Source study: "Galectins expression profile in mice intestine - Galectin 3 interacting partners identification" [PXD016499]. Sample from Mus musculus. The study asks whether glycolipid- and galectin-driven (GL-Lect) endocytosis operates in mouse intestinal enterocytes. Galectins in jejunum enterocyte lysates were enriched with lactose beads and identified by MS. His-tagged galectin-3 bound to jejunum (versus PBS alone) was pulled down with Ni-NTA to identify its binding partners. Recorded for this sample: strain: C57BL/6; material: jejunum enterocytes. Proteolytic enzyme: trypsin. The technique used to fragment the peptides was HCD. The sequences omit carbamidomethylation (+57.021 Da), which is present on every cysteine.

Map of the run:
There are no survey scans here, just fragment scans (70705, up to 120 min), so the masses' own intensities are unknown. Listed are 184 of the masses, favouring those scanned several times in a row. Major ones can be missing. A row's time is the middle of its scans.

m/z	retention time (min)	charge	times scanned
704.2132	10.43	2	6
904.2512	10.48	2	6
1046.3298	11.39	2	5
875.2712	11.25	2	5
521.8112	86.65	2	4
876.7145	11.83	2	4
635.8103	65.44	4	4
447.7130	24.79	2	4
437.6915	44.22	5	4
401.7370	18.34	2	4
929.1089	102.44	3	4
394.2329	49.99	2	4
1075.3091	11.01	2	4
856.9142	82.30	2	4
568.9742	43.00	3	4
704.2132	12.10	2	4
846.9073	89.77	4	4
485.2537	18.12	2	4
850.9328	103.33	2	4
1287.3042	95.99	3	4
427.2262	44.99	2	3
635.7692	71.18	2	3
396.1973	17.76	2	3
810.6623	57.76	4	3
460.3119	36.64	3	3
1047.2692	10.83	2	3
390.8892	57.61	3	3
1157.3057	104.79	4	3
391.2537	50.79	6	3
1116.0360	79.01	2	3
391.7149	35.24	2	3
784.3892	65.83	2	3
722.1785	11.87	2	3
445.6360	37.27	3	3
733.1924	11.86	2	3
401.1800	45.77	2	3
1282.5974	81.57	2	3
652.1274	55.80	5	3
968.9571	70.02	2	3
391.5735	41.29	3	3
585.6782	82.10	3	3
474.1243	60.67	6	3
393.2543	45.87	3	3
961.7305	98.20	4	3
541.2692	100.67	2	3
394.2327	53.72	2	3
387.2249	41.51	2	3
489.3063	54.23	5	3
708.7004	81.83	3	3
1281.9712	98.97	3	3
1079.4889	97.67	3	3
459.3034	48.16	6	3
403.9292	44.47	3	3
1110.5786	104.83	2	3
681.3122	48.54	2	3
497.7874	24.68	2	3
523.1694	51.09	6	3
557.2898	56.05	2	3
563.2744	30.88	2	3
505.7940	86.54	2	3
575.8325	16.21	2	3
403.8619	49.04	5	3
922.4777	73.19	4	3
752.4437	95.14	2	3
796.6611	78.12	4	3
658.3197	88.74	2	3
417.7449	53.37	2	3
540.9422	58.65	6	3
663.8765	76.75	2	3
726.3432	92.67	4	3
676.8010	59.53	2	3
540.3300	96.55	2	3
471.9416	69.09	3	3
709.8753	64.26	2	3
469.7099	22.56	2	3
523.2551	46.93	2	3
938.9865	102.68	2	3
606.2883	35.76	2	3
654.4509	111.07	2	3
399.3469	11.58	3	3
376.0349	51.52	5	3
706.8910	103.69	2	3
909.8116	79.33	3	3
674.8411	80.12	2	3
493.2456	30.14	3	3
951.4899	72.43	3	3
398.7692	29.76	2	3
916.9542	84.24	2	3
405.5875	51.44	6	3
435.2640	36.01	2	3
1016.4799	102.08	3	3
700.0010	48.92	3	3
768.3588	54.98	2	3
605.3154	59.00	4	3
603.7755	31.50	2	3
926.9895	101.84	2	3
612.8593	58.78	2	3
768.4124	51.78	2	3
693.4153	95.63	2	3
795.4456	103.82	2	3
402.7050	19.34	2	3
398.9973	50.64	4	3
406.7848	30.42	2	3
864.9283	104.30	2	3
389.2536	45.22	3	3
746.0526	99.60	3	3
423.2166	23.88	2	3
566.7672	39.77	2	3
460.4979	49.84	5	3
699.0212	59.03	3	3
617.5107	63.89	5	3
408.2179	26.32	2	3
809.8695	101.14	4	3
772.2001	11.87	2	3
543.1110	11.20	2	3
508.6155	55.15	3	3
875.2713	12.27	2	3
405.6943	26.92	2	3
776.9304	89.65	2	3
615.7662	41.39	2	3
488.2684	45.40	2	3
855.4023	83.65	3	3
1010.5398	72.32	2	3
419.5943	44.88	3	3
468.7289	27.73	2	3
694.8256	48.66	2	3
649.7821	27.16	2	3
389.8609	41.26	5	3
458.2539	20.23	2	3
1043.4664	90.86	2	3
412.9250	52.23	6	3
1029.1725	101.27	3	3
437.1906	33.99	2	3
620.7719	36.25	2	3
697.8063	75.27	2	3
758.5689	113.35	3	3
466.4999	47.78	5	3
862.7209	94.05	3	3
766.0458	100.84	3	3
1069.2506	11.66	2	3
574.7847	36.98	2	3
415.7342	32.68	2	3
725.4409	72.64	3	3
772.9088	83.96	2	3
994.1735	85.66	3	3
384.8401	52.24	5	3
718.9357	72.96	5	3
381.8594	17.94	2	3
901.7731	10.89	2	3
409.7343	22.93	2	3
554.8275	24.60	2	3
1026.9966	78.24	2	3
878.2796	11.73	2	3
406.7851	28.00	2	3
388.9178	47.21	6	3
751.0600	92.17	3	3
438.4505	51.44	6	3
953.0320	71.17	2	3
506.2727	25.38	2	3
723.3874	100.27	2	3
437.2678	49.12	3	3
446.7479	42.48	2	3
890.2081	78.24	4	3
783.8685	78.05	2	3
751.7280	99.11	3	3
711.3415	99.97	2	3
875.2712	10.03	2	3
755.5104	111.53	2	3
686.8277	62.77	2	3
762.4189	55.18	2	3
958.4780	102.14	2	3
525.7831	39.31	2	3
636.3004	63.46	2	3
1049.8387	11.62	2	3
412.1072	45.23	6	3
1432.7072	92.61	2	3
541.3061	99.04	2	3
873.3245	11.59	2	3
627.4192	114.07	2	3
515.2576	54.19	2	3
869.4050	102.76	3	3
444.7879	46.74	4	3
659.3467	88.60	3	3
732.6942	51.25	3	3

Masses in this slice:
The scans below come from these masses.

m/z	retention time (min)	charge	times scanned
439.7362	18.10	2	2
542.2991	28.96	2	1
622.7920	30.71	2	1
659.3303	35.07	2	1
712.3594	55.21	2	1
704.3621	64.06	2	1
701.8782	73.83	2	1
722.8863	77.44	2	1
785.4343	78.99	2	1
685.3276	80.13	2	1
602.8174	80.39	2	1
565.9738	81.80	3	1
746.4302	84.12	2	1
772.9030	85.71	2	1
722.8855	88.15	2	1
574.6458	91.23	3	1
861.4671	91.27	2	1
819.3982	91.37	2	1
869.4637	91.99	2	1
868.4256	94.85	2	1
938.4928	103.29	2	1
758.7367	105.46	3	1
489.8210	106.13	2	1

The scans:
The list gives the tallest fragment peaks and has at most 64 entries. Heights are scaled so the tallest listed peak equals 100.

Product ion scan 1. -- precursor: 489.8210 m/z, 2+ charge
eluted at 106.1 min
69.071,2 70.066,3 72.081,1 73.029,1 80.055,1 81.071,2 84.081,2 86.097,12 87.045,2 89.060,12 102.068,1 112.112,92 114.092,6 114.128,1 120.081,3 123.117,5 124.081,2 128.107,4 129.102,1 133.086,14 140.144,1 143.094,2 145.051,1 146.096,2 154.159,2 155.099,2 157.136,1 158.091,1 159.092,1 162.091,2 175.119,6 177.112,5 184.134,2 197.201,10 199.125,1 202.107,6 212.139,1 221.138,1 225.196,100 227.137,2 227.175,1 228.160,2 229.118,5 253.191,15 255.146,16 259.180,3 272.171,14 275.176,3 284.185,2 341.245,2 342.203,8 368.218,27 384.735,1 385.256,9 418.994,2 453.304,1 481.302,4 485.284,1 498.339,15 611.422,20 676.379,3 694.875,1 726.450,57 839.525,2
Hits: {"(+26)-IIDLIIPR": "high"}
Interpreted peaks:
ion	m/z
a2	225.196
a1	112.112
y6	726.450
b3	368.218
y5	611.422
y2-NH3	255.146
y4	498.339
b2	253.191
y2	272.171
Imm-L/I	86.097
y3	385.256
IDL internal	342.203
y1	175.119
ID internal	229.118
b4	481.302
Imm-P	70.066
a4	453.304
LI internal	227.175
y1-NH3	158.091

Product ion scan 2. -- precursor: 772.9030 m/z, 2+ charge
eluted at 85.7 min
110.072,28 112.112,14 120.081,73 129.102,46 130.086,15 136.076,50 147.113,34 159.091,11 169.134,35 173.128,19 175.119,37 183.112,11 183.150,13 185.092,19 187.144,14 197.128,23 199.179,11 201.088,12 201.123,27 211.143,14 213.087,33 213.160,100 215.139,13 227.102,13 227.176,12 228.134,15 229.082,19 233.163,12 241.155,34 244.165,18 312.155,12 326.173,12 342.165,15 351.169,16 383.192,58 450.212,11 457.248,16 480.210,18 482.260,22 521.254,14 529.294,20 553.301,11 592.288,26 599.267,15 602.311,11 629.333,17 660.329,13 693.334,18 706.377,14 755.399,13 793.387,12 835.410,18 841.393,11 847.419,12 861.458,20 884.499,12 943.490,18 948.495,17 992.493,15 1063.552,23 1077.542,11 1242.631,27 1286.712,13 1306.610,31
Hits: {"(+26)-ADIGVAMGIVGSDVSK": "high"}
Interpreted peaks:
ion	m/z
b4	383.192
y1-H2O	129.102
y1	147.113
b2	213.087
y6	592.288
y11	1063.552
b5	482.260
y9	861.458
a2	185.092
y10	992.493
y1-NH3	130.086
GVA internal	228.134
b3	326.173
b6	553.301

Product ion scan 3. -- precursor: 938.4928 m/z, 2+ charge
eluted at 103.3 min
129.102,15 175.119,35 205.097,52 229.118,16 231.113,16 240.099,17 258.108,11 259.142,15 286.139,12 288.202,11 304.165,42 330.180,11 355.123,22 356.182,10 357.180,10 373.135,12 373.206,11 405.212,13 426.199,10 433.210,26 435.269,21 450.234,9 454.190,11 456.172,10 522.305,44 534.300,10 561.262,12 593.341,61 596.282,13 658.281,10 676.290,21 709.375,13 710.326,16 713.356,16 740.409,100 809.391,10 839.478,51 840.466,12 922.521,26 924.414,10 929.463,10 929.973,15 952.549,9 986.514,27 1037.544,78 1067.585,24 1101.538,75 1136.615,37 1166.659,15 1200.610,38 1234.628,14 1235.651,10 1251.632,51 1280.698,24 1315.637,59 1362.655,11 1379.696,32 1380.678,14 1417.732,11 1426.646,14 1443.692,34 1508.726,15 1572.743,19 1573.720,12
Hits: {"(+26)-FGVEHNVDIIFASFVR": "low"}
Interpreted peaks:
ion	m/z
y7	839.478
y1	175.119
y9	1067.585
y11	1280.698
b2	231.113
b6	710.326
precursor-NH3++	929.973
y10	1166.659
b5	596.282
y12++	709.375
b3	330.180
b8	924.414
b7	809.391
y9++	534.300
y8	952.549

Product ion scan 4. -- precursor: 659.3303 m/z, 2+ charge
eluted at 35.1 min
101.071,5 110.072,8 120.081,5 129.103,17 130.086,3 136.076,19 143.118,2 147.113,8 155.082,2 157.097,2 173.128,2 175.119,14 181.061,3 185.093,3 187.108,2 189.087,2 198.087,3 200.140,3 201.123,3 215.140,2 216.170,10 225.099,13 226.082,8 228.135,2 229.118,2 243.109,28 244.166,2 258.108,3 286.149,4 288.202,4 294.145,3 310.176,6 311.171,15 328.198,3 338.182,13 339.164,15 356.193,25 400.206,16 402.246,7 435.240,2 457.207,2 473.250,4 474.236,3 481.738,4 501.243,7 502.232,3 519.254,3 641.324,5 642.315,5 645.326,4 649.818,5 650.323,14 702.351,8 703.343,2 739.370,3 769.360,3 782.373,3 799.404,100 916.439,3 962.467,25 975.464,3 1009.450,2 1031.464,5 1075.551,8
Hits: {"QNIYPGPQASSR": "very high"}
Interpreted peaks:
ion	m/z
y8	799.404
b2	243.109
y9	962.467
b3	356.193
Imm-Y	136.076
y8++	400.206
b3-NH3	339.164
y1	175.119
precursor-H2O++	650.323
b3-H2O	338.182
b2-H2O	225.099
b2-NH3	226.082
y10	1075.551
y7	702.351
b4-H2O	501.243
a1	101.071
y9++	481.738
y6	645.326
NI-CO internal	200.140
b4	519.254
a3	328.198
y8-NH3	782.373
b4-NH3	502.232
PG internal	155.082
NI internal	228.135

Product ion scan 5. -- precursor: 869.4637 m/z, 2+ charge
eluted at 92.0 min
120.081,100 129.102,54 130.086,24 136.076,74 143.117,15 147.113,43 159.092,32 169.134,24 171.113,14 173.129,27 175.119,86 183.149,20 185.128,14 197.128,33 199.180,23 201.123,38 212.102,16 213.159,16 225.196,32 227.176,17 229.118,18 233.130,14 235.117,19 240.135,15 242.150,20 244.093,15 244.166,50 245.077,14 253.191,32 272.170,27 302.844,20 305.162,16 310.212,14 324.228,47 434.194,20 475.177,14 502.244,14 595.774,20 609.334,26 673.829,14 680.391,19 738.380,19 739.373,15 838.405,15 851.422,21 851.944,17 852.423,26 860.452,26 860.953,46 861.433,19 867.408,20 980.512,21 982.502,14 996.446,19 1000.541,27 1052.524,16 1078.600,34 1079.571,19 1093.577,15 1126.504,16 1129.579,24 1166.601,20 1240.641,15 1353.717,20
Hits: {"(ac)-RGELFLLEESSIFR": "high"}
Interpreted peaks:
ion	m/z
Imm-F	120.081
y1	175.119
precursor-NH3++	860.953
b8	1000.541
precursor-H2O++	860.452
y5	609.334
b9	1129.579
y8	980.512
y7	867.408
y11	1353.717
y6	738.380
y2-NH3	305.162
y10	1240.641
y9	1093.577

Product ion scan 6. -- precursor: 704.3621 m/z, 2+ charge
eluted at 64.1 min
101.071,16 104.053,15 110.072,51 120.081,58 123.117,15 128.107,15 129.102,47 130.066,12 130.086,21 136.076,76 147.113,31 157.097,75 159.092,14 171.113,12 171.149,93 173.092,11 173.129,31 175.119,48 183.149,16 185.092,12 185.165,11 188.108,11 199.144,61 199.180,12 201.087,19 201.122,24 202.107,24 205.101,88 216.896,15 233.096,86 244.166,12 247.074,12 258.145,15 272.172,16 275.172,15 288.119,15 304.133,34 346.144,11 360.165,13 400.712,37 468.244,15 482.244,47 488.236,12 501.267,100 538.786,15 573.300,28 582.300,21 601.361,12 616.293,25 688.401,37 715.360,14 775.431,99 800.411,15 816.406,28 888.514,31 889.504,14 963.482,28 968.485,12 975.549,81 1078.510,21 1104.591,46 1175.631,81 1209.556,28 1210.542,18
Hits: {"TMAESLSSAELLR": "very high"}
Interpreted peaks:
ion	m/z
y7	775.431
a2	205.101
b2	233.096
y9	975.549
y11	1175.631
y1	175.119
y10	1104.591
y6	688.401
b3	304.133
y8	888.514
Imm-M	104.053
AES internal	288.119
Probably co-isolated: VVMDFTVDPEQK/2 at m/z 704.35, with y1 147.113, b2 199.144, y2 275.172, y4 501.267, y5 616.293, y6 715.360, y7 816.406, y8 963.482, y9 1078.510

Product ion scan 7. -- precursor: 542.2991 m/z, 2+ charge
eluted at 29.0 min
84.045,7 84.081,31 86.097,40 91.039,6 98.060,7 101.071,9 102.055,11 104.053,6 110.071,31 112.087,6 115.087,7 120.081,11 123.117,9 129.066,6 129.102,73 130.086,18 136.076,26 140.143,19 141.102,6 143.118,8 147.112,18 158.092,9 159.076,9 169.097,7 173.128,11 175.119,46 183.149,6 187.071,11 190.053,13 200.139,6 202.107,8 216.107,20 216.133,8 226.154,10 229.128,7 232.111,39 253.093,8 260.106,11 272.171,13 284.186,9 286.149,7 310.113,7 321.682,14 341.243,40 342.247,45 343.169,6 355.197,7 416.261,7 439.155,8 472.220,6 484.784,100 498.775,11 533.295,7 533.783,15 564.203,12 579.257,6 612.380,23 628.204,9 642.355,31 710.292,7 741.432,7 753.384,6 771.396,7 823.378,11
Hits: {"DAREPVIGAR": "very high"}
Interpreted peaks:
ion	m/z
y9++	484.784
y1	175.119
Imm-L/I	86.097
y6	612.380
precursor-NH3++	533.783
Imm-E	102.055
b2	187.071
y1-NH3	158.092
a2	159.076
Imm-E-H2O	84.045
y2-NH3	229.128
y4	416.261
y7	741.432
precursor-H2O++	533.295
y3-NH3	286.149
Imm-R-NH3	112.087
b3	343.169
b4	472.220

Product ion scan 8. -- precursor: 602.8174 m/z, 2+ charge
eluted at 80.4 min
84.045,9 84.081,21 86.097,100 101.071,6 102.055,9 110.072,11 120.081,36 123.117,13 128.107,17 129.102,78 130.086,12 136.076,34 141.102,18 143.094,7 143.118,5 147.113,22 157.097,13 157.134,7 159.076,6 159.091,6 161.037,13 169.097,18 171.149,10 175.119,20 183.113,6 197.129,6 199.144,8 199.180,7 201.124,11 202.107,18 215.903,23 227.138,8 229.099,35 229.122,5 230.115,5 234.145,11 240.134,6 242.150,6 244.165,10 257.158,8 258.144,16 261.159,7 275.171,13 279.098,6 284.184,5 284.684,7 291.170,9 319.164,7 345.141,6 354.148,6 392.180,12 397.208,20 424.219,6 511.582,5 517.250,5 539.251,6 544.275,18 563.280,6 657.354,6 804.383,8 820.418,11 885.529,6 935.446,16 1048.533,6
Hits: {"GVIDYIFYSK": "very high"}
Interpreted peaks:
ion	m/z
Imm-L/I	86.097
a2	129.102
Imm-F	120.081
Imm-Y	136.076
y1	147.113
Imm-K-NH3	84.081
y3	397.208
y4	544.275
y7	935.446
b2	157.097
y1-NH3	130.086
IDY internal	392.180
y6	820.418
y2	234.145
IF internal	261.159
YIF internal	424.219
DY internal	279.098
y5	657.354
y8	1048.533
DYIF internal	539.251

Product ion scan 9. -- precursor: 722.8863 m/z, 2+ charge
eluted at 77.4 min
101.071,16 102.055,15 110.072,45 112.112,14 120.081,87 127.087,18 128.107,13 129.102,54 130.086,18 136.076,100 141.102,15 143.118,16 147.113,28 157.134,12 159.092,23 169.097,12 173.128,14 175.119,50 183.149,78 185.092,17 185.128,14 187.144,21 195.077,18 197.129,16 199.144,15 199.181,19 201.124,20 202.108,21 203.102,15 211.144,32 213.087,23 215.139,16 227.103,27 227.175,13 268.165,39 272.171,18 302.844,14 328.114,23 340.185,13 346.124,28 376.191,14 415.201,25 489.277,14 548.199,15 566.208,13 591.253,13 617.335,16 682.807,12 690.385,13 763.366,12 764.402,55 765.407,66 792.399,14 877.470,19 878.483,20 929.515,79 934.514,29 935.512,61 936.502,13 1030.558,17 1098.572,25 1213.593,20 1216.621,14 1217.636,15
Hits: {"(+26)-ALGM(ox)TPAAFSALPR": "high"}
Interpreted peaks:
ion	m/z
Imm-F	120.081
y9	929.515
a2	183.149
y1	175.119
b3	268.165
b2	211.144
b4	415.201
y2	272.171
y10	1030.558
y12-H2O	1216.621
y6	690.385

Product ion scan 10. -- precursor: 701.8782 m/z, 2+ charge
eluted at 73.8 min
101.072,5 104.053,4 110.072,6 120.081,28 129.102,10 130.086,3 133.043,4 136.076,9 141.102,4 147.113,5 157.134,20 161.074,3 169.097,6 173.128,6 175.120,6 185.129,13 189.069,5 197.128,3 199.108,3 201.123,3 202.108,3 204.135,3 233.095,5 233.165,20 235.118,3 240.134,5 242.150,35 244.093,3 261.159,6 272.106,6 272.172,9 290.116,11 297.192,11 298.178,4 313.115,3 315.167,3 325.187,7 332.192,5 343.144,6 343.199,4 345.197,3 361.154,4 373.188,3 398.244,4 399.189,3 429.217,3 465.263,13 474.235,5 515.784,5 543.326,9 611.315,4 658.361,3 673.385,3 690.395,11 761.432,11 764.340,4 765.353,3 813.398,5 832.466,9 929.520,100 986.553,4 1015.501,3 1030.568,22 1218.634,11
Relative to scan 9, the neutral mass is about 42.02 Da lighter. The peaks in common include scan 9's y1, y2, y6, y9 and y10. Moved by the same mass: that scan's b4 to 373.188.
Hits: {"ALGMTPAAFSALPR": "very high"}
Interpreted peaks:
ion	m/z
y9	929.520
b3	242.150
Imm-F	120.081
y10	1030.568
a2	157.134
y9++	465.263
b2	185.129
y12	1218.634
GMT internal	290.116
y7	761.432
y6	690.395
y8	832.466
y2	272.172
y5	543.326
y1	175.120
GMT-H2O internal	272.106
PA internal	169.097
b5	474.235
PAA internal	240.134
GM internal	189.069
y10++	515.784
MT internal	233.095
Imm-M	104.053
PA-CO internal	141.102
b4	373.188
a4	345.197
GM-CO internal	161.074
TP internal	199.108

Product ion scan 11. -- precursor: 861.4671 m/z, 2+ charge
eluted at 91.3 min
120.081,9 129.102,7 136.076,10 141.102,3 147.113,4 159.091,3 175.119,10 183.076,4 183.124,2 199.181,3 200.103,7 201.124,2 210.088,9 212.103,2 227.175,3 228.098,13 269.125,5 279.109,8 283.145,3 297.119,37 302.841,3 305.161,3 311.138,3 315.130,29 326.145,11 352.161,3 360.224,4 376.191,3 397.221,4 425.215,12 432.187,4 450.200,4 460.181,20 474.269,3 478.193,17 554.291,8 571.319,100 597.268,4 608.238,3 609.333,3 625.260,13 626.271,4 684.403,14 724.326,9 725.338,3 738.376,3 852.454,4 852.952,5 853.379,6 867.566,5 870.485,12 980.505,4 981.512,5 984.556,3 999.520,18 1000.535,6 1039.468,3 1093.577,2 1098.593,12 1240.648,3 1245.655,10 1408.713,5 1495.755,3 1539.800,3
Hits: {"(+26)-RGELFLLEESSIFR": "low"}
Interpreted peaks:
ion	m/z
y7-H2O++	425.215
y1	175.119
Imm-F	120.081
precursor-NH3++	852.952
y8	980.505
precursor-H2O++	852.454
y5	609.333
b3-NH3	352.161
y10	1240.648
y2-NH3	305.161
y13	1539.800
y6	738.376
b8	984.556
y9	1093.577
b1	183.124

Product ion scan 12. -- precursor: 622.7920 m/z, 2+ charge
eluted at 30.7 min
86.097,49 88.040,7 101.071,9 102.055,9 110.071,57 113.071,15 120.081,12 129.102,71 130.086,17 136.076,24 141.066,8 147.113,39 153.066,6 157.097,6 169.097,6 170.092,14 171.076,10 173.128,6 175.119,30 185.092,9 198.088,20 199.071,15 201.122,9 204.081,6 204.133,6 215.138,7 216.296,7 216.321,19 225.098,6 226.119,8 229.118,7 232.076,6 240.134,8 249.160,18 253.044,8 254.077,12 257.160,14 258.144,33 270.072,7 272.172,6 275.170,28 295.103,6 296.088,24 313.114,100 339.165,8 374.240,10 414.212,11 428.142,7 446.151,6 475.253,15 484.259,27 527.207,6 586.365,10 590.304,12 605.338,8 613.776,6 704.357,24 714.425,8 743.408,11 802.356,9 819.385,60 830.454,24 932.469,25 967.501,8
Hits: {"(+26)-NGDIDNDTVQK": "high"}
Interpreted peaks:
ion	m/z
b3	313.114
y1-H2O	129.102
y7	819.385
Imm-L/I	86.097
y1	147.113
y2-NH3	258.144
y2	275.170
y8	932.469
y6	704.357
b3-NH3	296.088
b2	198.088
y1-NH3	130.086
a1	113.071
y2-H2O	257.160
a2	170.092
y3	374.240
TV internal	201.122
Imm-Q	101.071
y7-NH3	802.356
b1	141.066
DI internal	229.118
Imm-D	88.040
TV-CO internal	173.128
b3-H2O	295.103
DNDT internal	446.151

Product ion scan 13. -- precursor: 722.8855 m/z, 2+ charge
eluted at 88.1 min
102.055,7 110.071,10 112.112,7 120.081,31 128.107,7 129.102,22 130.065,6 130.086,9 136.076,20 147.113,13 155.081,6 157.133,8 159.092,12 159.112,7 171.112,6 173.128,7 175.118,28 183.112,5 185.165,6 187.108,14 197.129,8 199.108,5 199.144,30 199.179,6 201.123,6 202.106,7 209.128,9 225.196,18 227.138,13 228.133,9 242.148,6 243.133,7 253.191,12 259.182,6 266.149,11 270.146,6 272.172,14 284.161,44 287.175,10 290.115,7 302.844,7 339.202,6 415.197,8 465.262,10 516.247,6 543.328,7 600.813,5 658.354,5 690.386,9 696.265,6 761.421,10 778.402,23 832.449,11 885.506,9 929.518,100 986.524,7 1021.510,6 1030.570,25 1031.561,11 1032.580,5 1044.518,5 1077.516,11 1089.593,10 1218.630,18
Relative to scan 10, this peptide measures about 42.01 Da heavier. Recurring here: scan 10's y2, y5, y6, y7, y9, y9++, y10 and y12. Moved by the same mass: that scan's b2 to 227.138, b3 to 284.161, b4 to 415.197, b5 to 516.247.
Hits: {"(ac)-ALGMTPAAFSALPR": "moderate"}
Interpreted peaks:
ion	m/z
y9	929.518
b3	284.161
Imm-F	120.081
a2	199.144
y1	175.118
y10	1030.570
y12	1218.630
y2	272.172
b2	227.138
b3-H2O	266.149
y9++	465.262
y7	761.421
b2-H2O	209.128
y6	690.386
b4	415.197
y5	543.328
GMT internal	290.115
TPA internal	270.146
b5	516.247
LG internal	171.112
y12-H2O++	600.813
TP internal	199.108

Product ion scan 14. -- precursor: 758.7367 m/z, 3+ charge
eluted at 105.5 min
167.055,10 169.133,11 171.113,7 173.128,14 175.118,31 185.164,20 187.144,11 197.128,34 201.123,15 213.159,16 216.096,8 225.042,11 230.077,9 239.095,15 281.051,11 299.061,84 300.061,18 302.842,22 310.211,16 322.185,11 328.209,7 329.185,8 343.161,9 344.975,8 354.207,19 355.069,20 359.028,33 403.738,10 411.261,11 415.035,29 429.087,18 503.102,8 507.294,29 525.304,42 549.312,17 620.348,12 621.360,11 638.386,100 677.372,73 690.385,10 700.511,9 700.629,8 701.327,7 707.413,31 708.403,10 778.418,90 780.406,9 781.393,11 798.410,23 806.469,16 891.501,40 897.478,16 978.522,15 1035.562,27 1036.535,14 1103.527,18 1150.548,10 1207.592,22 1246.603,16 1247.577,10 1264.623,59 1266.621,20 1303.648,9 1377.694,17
Hits: {"(+26)-LGITNLCVIGGDGSLTGANLFR": "high"}
Interpreted peaks:
ion	m/z
b6	638.386
y7	778.418
y6	677.372
y13	1264.623
b5	525.304
y8	891.501
b2	197.128
y1	175.118
b5-H2O	507.294
y10	1035.562
b7	798.410
y12	1207.592
VI-CO internal	185.164
y14	1377.694
y4	549.312
y13-H2O	1246.603
b8	897.478
VI internal	213.159
b3	310.211
SL internal	201.123
y9	978.522
SL-CO internal	173.128
y5	620.348
b6-NH3	621.360
b4	411.261
a2	169.133
y2	322.185
b7-NH3	781.393
GGD internal	230.077
IGGD internal	343.161
b7-H2O	780.406
TN internal	216.096
GI internal	171.113

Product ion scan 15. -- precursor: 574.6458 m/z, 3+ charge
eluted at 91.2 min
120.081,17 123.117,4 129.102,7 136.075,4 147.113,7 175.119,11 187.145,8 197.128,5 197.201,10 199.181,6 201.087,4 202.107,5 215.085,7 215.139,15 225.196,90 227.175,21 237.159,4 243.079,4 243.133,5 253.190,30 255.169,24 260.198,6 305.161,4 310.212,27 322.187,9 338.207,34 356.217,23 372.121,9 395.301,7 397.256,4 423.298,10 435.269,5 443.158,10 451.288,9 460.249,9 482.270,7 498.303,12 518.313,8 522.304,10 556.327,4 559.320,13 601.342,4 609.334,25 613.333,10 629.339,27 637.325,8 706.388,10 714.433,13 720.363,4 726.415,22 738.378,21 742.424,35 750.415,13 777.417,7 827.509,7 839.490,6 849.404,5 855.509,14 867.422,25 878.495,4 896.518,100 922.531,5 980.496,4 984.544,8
Relative to scan 5, this peptide measures about 16.00 Da lighter. The peaks in common include that scan's y1, y5, y6, y7 and y8. Moved by the same mass: scan 5's b8 to 984.544.
Hits: {"(+26)-RGELFLLEESSIFR": "low"}
Interpreted peaks:
ion	m/z
b6	742.424
LLE-H2O internal	338.207
b5	629.339
y7	867.422
y5	609.334
LLE internal	356.217
y6	738.378
Imm-F	120.081
b7	855.509
a6	714.433
y1	175.119
y4	522.304
y2	322.187
b8	984.544
b4	482.270
a7	827.509
y3	435.269
y7-H2O	849.404
y6-H2O	720.363
y8	980.496
a5	601.342
y2-NH3	305.161

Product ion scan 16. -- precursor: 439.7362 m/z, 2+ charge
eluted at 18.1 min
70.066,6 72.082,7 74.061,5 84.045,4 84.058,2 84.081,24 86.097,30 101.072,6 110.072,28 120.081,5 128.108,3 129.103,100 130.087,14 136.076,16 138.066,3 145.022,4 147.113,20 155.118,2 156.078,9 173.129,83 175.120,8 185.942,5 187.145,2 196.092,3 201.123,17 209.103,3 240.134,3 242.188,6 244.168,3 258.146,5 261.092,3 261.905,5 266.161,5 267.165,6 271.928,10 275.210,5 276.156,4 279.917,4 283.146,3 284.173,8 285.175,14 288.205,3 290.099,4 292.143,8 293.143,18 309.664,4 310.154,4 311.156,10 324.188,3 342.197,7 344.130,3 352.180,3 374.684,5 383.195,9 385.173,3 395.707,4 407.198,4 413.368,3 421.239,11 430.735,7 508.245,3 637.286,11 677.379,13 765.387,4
Hits: {"LKETMEK": "very high"}
Interpreted peaks:
ion	m/z
y1-H2O	129.103
Imm-L/I	86.097
Imm-K-NH3	84.081
y1	147.113
y1-NH3	130.087
y5	637.286
y6++	383.195
precursor-H2O++	430.735
b2	242.188
y2-H2O	258.146
y6-NH3++	374.684
Imm-T	74.061
y6	765.387
y2	276.156
Imm-E-H2O	84.045
y3	407.198
y4	508.245

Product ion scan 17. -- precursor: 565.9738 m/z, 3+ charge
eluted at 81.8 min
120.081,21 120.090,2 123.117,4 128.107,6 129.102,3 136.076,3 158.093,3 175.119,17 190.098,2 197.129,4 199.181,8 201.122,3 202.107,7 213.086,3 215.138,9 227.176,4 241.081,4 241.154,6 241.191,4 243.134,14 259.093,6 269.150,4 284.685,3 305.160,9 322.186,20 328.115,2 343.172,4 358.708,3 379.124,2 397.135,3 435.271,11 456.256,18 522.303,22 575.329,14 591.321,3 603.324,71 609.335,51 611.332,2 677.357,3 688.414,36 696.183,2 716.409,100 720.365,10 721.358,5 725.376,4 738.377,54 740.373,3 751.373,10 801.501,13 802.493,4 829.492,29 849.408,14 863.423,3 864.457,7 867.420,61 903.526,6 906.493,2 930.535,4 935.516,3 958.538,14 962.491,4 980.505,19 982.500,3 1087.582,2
Against scan 5, this peptide measures about 42.01 Da lighter. The peaks in common include scan 5's y1, y5, y6, y7 and y8. Moved by the same mass: that scan's b8 to 958.538, b9 to 1087.582.
Hits: {"RGELFLLEESSIFR": "very high"}
Interpreted peaks:
ion	m/z
b6	716.409
b5	603.324
y7	867.420
y6	738.377
y5	609.335
a6	688.414
b7	829.492
y4	522.303
Imm-F	120.081
y2	322.186
y8	980.505
b4	456.256
y1	175.119
b8	958.538
a5	575.329
y7-H2O	849.408
EL internal	243.134
a7	801.501
y3	435.271
y6-H2O	720.365
EL-CO internal	215.138
y2-NH3	305.160
LL-CO internal	199.181
EE internal	259.093
a8	930.535
EE-H2O internal	241.081
y8-H2O	962.491
LL internal	227.176
b3	343.172
y5-H2O	591.321
b6++	358.708
y1-NH3	158.093
SI internal	201.122
b9	1087.582

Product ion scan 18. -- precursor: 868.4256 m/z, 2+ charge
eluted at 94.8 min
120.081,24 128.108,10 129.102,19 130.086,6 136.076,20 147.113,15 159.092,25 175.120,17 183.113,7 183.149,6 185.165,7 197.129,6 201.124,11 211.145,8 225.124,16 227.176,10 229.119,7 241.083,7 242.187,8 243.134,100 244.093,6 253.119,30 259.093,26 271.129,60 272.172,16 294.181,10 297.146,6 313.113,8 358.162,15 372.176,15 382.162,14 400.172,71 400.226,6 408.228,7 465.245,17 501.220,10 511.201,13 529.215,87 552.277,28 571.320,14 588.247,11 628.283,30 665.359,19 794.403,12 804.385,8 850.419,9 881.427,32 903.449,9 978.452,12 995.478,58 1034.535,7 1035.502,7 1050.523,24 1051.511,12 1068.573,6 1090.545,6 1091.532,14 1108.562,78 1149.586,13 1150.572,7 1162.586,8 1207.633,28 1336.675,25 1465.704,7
Hits: {"(ac)-DLEEVLNSELSGNFK": "moderate"}
Interpreted peaks:
ion	m/z
a2	243.134
b4	529.215
y10	1108.562
b3	400.172
b2	271.129
y9	995.478
b5	628.283
b2-H2O	253.119
y5	552.277
y11	1207.633
EE internal	259.093
y12	1336.675
Imm-F	120.081
y1-H2O	129.102
y6	665.359
y4	465.245
y1	147.113
a3	372.176
EEV internal	358.162
b3-H2O	382.162
y10-NH3	1091.532
b4-H2O	511.201
y7	794.403
y9-NH3	978.452
LS internal	201.124
y2	294.181
a4	501.220
EV internal	229.119
y3	408.228
LS-H2O internal	183.113
y13	1465.704
EE-H2O internal	241.083
y1-NH3	130.086
y10-H2O	1090.545

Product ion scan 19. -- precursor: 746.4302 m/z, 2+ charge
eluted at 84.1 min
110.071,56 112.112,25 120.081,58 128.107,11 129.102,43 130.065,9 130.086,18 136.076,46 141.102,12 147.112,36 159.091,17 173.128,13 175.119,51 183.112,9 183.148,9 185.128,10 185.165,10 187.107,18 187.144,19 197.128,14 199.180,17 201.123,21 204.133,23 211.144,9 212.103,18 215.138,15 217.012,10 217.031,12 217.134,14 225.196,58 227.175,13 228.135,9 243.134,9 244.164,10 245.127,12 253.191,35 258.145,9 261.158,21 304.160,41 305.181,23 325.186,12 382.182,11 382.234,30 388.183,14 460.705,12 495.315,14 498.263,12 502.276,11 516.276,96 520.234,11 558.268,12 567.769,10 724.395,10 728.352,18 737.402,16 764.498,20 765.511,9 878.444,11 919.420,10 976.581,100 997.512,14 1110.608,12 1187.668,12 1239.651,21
Hits: {"(+26)-ILELLRPDPNTGK": "high"}
Interpreted peaks:
ion	m/z
b8	976.581
y5	516.276
a2	225.196
y1-H2O	129.102
y1	147.112
b2	253.191
b3	382.234
a1	112.112
y2	204.133
y3	305.181
y11	1239.651
b6	764.498
y2-NH3	187.107
PN internal	212.103
y7	728.352
y1-NH3	130.086
LL-CO internal	199.180
LE-CO internal	215.138
b4	495.315
LL internal	227.175
b10	1187.668
y10	1110.608
y5-H2O	498.263
LE internal	243.134

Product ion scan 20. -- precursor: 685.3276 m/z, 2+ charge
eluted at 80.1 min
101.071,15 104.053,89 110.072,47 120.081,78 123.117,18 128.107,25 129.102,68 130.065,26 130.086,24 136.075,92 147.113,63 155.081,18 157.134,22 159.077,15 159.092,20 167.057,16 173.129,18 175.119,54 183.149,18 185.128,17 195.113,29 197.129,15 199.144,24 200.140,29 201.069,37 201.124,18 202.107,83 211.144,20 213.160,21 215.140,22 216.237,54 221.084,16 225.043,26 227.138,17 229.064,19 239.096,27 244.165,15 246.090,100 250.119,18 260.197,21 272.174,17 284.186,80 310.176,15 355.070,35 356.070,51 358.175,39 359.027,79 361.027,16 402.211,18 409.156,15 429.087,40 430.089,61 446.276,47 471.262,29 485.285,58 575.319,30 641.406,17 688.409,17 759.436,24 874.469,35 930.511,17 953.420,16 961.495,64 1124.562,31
Hits: {"MNYSDAIEWLK": "very high"}
Interpreted peaks:
ion	m/z
b2	246.090
Imm-Y	136.075
Imm-M	104.053
y1-H2O	129.102
y8	961.495
y1	147.113
y3	446.276
y7	874.469
y9	1124.562
y4	575.319
y1-NH3	130.086
y6	759.436
y2	260.197
Imm-W	159.092
b2-NH3	229.064
y5	688.409
b3	409.156

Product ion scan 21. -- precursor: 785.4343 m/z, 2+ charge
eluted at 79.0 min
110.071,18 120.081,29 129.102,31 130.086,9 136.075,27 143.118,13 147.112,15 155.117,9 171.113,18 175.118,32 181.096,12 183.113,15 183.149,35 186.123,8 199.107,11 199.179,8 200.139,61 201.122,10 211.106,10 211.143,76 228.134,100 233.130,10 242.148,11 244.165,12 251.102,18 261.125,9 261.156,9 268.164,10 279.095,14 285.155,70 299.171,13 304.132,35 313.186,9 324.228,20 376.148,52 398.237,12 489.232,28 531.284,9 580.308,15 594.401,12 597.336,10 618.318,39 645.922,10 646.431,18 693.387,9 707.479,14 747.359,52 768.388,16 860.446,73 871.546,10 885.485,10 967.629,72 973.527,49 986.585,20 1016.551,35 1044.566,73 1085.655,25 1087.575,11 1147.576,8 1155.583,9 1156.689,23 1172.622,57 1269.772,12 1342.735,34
Hits: {"NLGLQALLESEQVR": "very high"}
Interpreted peaks:
ion	m/z
b2	228.134
y9	1044.566
y7	860.446
b3	285.155
a2	200.139
y10	1172.622
y6	747.359
y8	973.527
y5	618.318
y12	1342.735
y1	175.118
LG internal	171.113
b6-NH3	580.308
GLQ internal	299.171
LG-CO internal	143.118
b4	398.237
LQ internal	242.148
b2-NH3	211.106
b6	597.336
b7-NH3	693.387
LQA internal	313.186
y4	531.284

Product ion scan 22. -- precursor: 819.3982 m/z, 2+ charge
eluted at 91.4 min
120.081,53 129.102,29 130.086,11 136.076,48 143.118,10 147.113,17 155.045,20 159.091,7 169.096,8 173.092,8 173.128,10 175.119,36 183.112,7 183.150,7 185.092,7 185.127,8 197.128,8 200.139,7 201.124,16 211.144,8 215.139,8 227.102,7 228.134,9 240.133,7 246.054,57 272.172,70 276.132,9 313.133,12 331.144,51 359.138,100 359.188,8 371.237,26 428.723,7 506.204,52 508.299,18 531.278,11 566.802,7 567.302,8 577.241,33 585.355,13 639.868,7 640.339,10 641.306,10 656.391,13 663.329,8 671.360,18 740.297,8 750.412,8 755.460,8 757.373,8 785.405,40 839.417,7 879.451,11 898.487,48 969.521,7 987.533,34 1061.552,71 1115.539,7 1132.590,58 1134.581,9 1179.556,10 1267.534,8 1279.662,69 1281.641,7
Hits: {"(fo)-CGIFAYLNYHVPR": "high"}
Interpreted peaks:
ion	m/z
b3	359.138
y8	1061.552
y2	272.172
y10	1279.662
y9	1132.590
b2	246.054
Imm-F	120.081
b4	506.204
a3	331.144
y7	898.487
Imm-Y	136.076
y6	785.405
y1	175.119
b5	577.241
y3	371.237
y4	508.299
y5	671.360
y8++	531.278
y10++	640.339
LN internal	228.134
b6	740.297
y9++ isotope	567.302
b10	1267.534
VP internal	197.128
LN-CO internal	200.139
y9++	566.802

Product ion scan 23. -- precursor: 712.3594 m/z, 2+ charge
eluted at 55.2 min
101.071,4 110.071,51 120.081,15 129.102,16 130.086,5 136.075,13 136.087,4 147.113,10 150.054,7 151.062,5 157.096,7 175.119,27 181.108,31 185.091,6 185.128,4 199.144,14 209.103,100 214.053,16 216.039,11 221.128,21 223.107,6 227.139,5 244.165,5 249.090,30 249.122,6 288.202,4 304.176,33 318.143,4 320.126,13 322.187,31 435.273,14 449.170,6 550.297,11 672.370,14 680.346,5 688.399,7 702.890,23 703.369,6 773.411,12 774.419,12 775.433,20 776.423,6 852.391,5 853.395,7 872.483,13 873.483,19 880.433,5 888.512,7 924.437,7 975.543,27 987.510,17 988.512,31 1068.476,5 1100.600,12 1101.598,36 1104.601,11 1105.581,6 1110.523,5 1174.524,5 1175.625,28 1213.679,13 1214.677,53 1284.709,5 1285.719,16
Compared with scan 6, this peptide measures about 15.99 Da heavier. Recurring here: that scan's y1, y6, y7, y8, y9 and y11. Shifted by that mass: that scan's b2 to 249.090, b3 to 320.126.
Hits: {"TM(ox)AESLSSAELLR": "very high"}
Interpreted peaks:
ion	m/z
b2	249.090
y11	1175.625
y9	975.543
y1	175.119
y7	775.433
b3	320.126
y8	888.512
y6	688.399
b2-CH4SO	185.091
b4	449.170
y2	288.202
Probably co-isolated: HALLDVTPSAIER/2 at m/z 711.39, with b2 209.103, b3 322.187, b4 435.273, b5 550.297, y6 672.370, y7 773.411, y8 872.483, y9 987.510, y10 1100.600, y11 1213.679, y12 1284.709

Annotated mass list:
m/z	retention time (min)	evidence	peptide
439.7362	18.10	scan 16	LKETMEK
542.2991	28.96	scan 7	DAREPVIGAR
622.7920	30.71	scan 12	(+26)-NGDIDNDTVQK
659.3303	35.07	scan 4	QNIYPGPQASSR
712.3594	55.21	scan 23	TM(ox)AESLSSAELLR
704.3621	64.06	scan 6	TMAESLSSAELLR
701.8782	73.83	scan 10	ALGMTPAAFSALPR
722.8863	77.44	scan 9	(+26)-ALGM(ox)TPAAFSALPR
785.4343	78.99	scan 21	NLGLQALLESEQVR
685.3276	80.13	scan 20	MNYSDAIEWLK
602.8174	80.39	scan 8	GVIDYIFYSK
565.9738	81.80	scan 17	RGELFLLEESSIFR
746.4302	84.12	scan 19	(+26)-ILELLRPDPNTGK
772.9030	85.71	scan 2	(+26)-ADIGVAMGIVGSDVSK
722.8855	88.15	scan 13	(ac)-ALGMTPAAFSALPR (uncertain)
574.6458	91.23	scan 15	(+26)-RGELFLLEESSIFR (uncertain)
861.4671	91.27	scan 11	(+26)-RGELFLLEESSIFR (only a guess)
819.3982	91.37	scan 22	(fo)-CGIFAYLNYHVPR
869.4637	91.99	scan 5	(ac)-RGELFLLEESSIFR
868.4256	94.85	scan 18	(ac)-DLEEVLNSELSGNFK (uncertain)
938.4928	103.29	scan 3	(+26)-FGVEHNVDIIFASFVR (only a guess)
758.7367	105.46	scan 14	(+26)-LGITNLCVIGGDGSLTGANLFR
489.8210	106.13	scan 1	(+26)-IIDLIIPR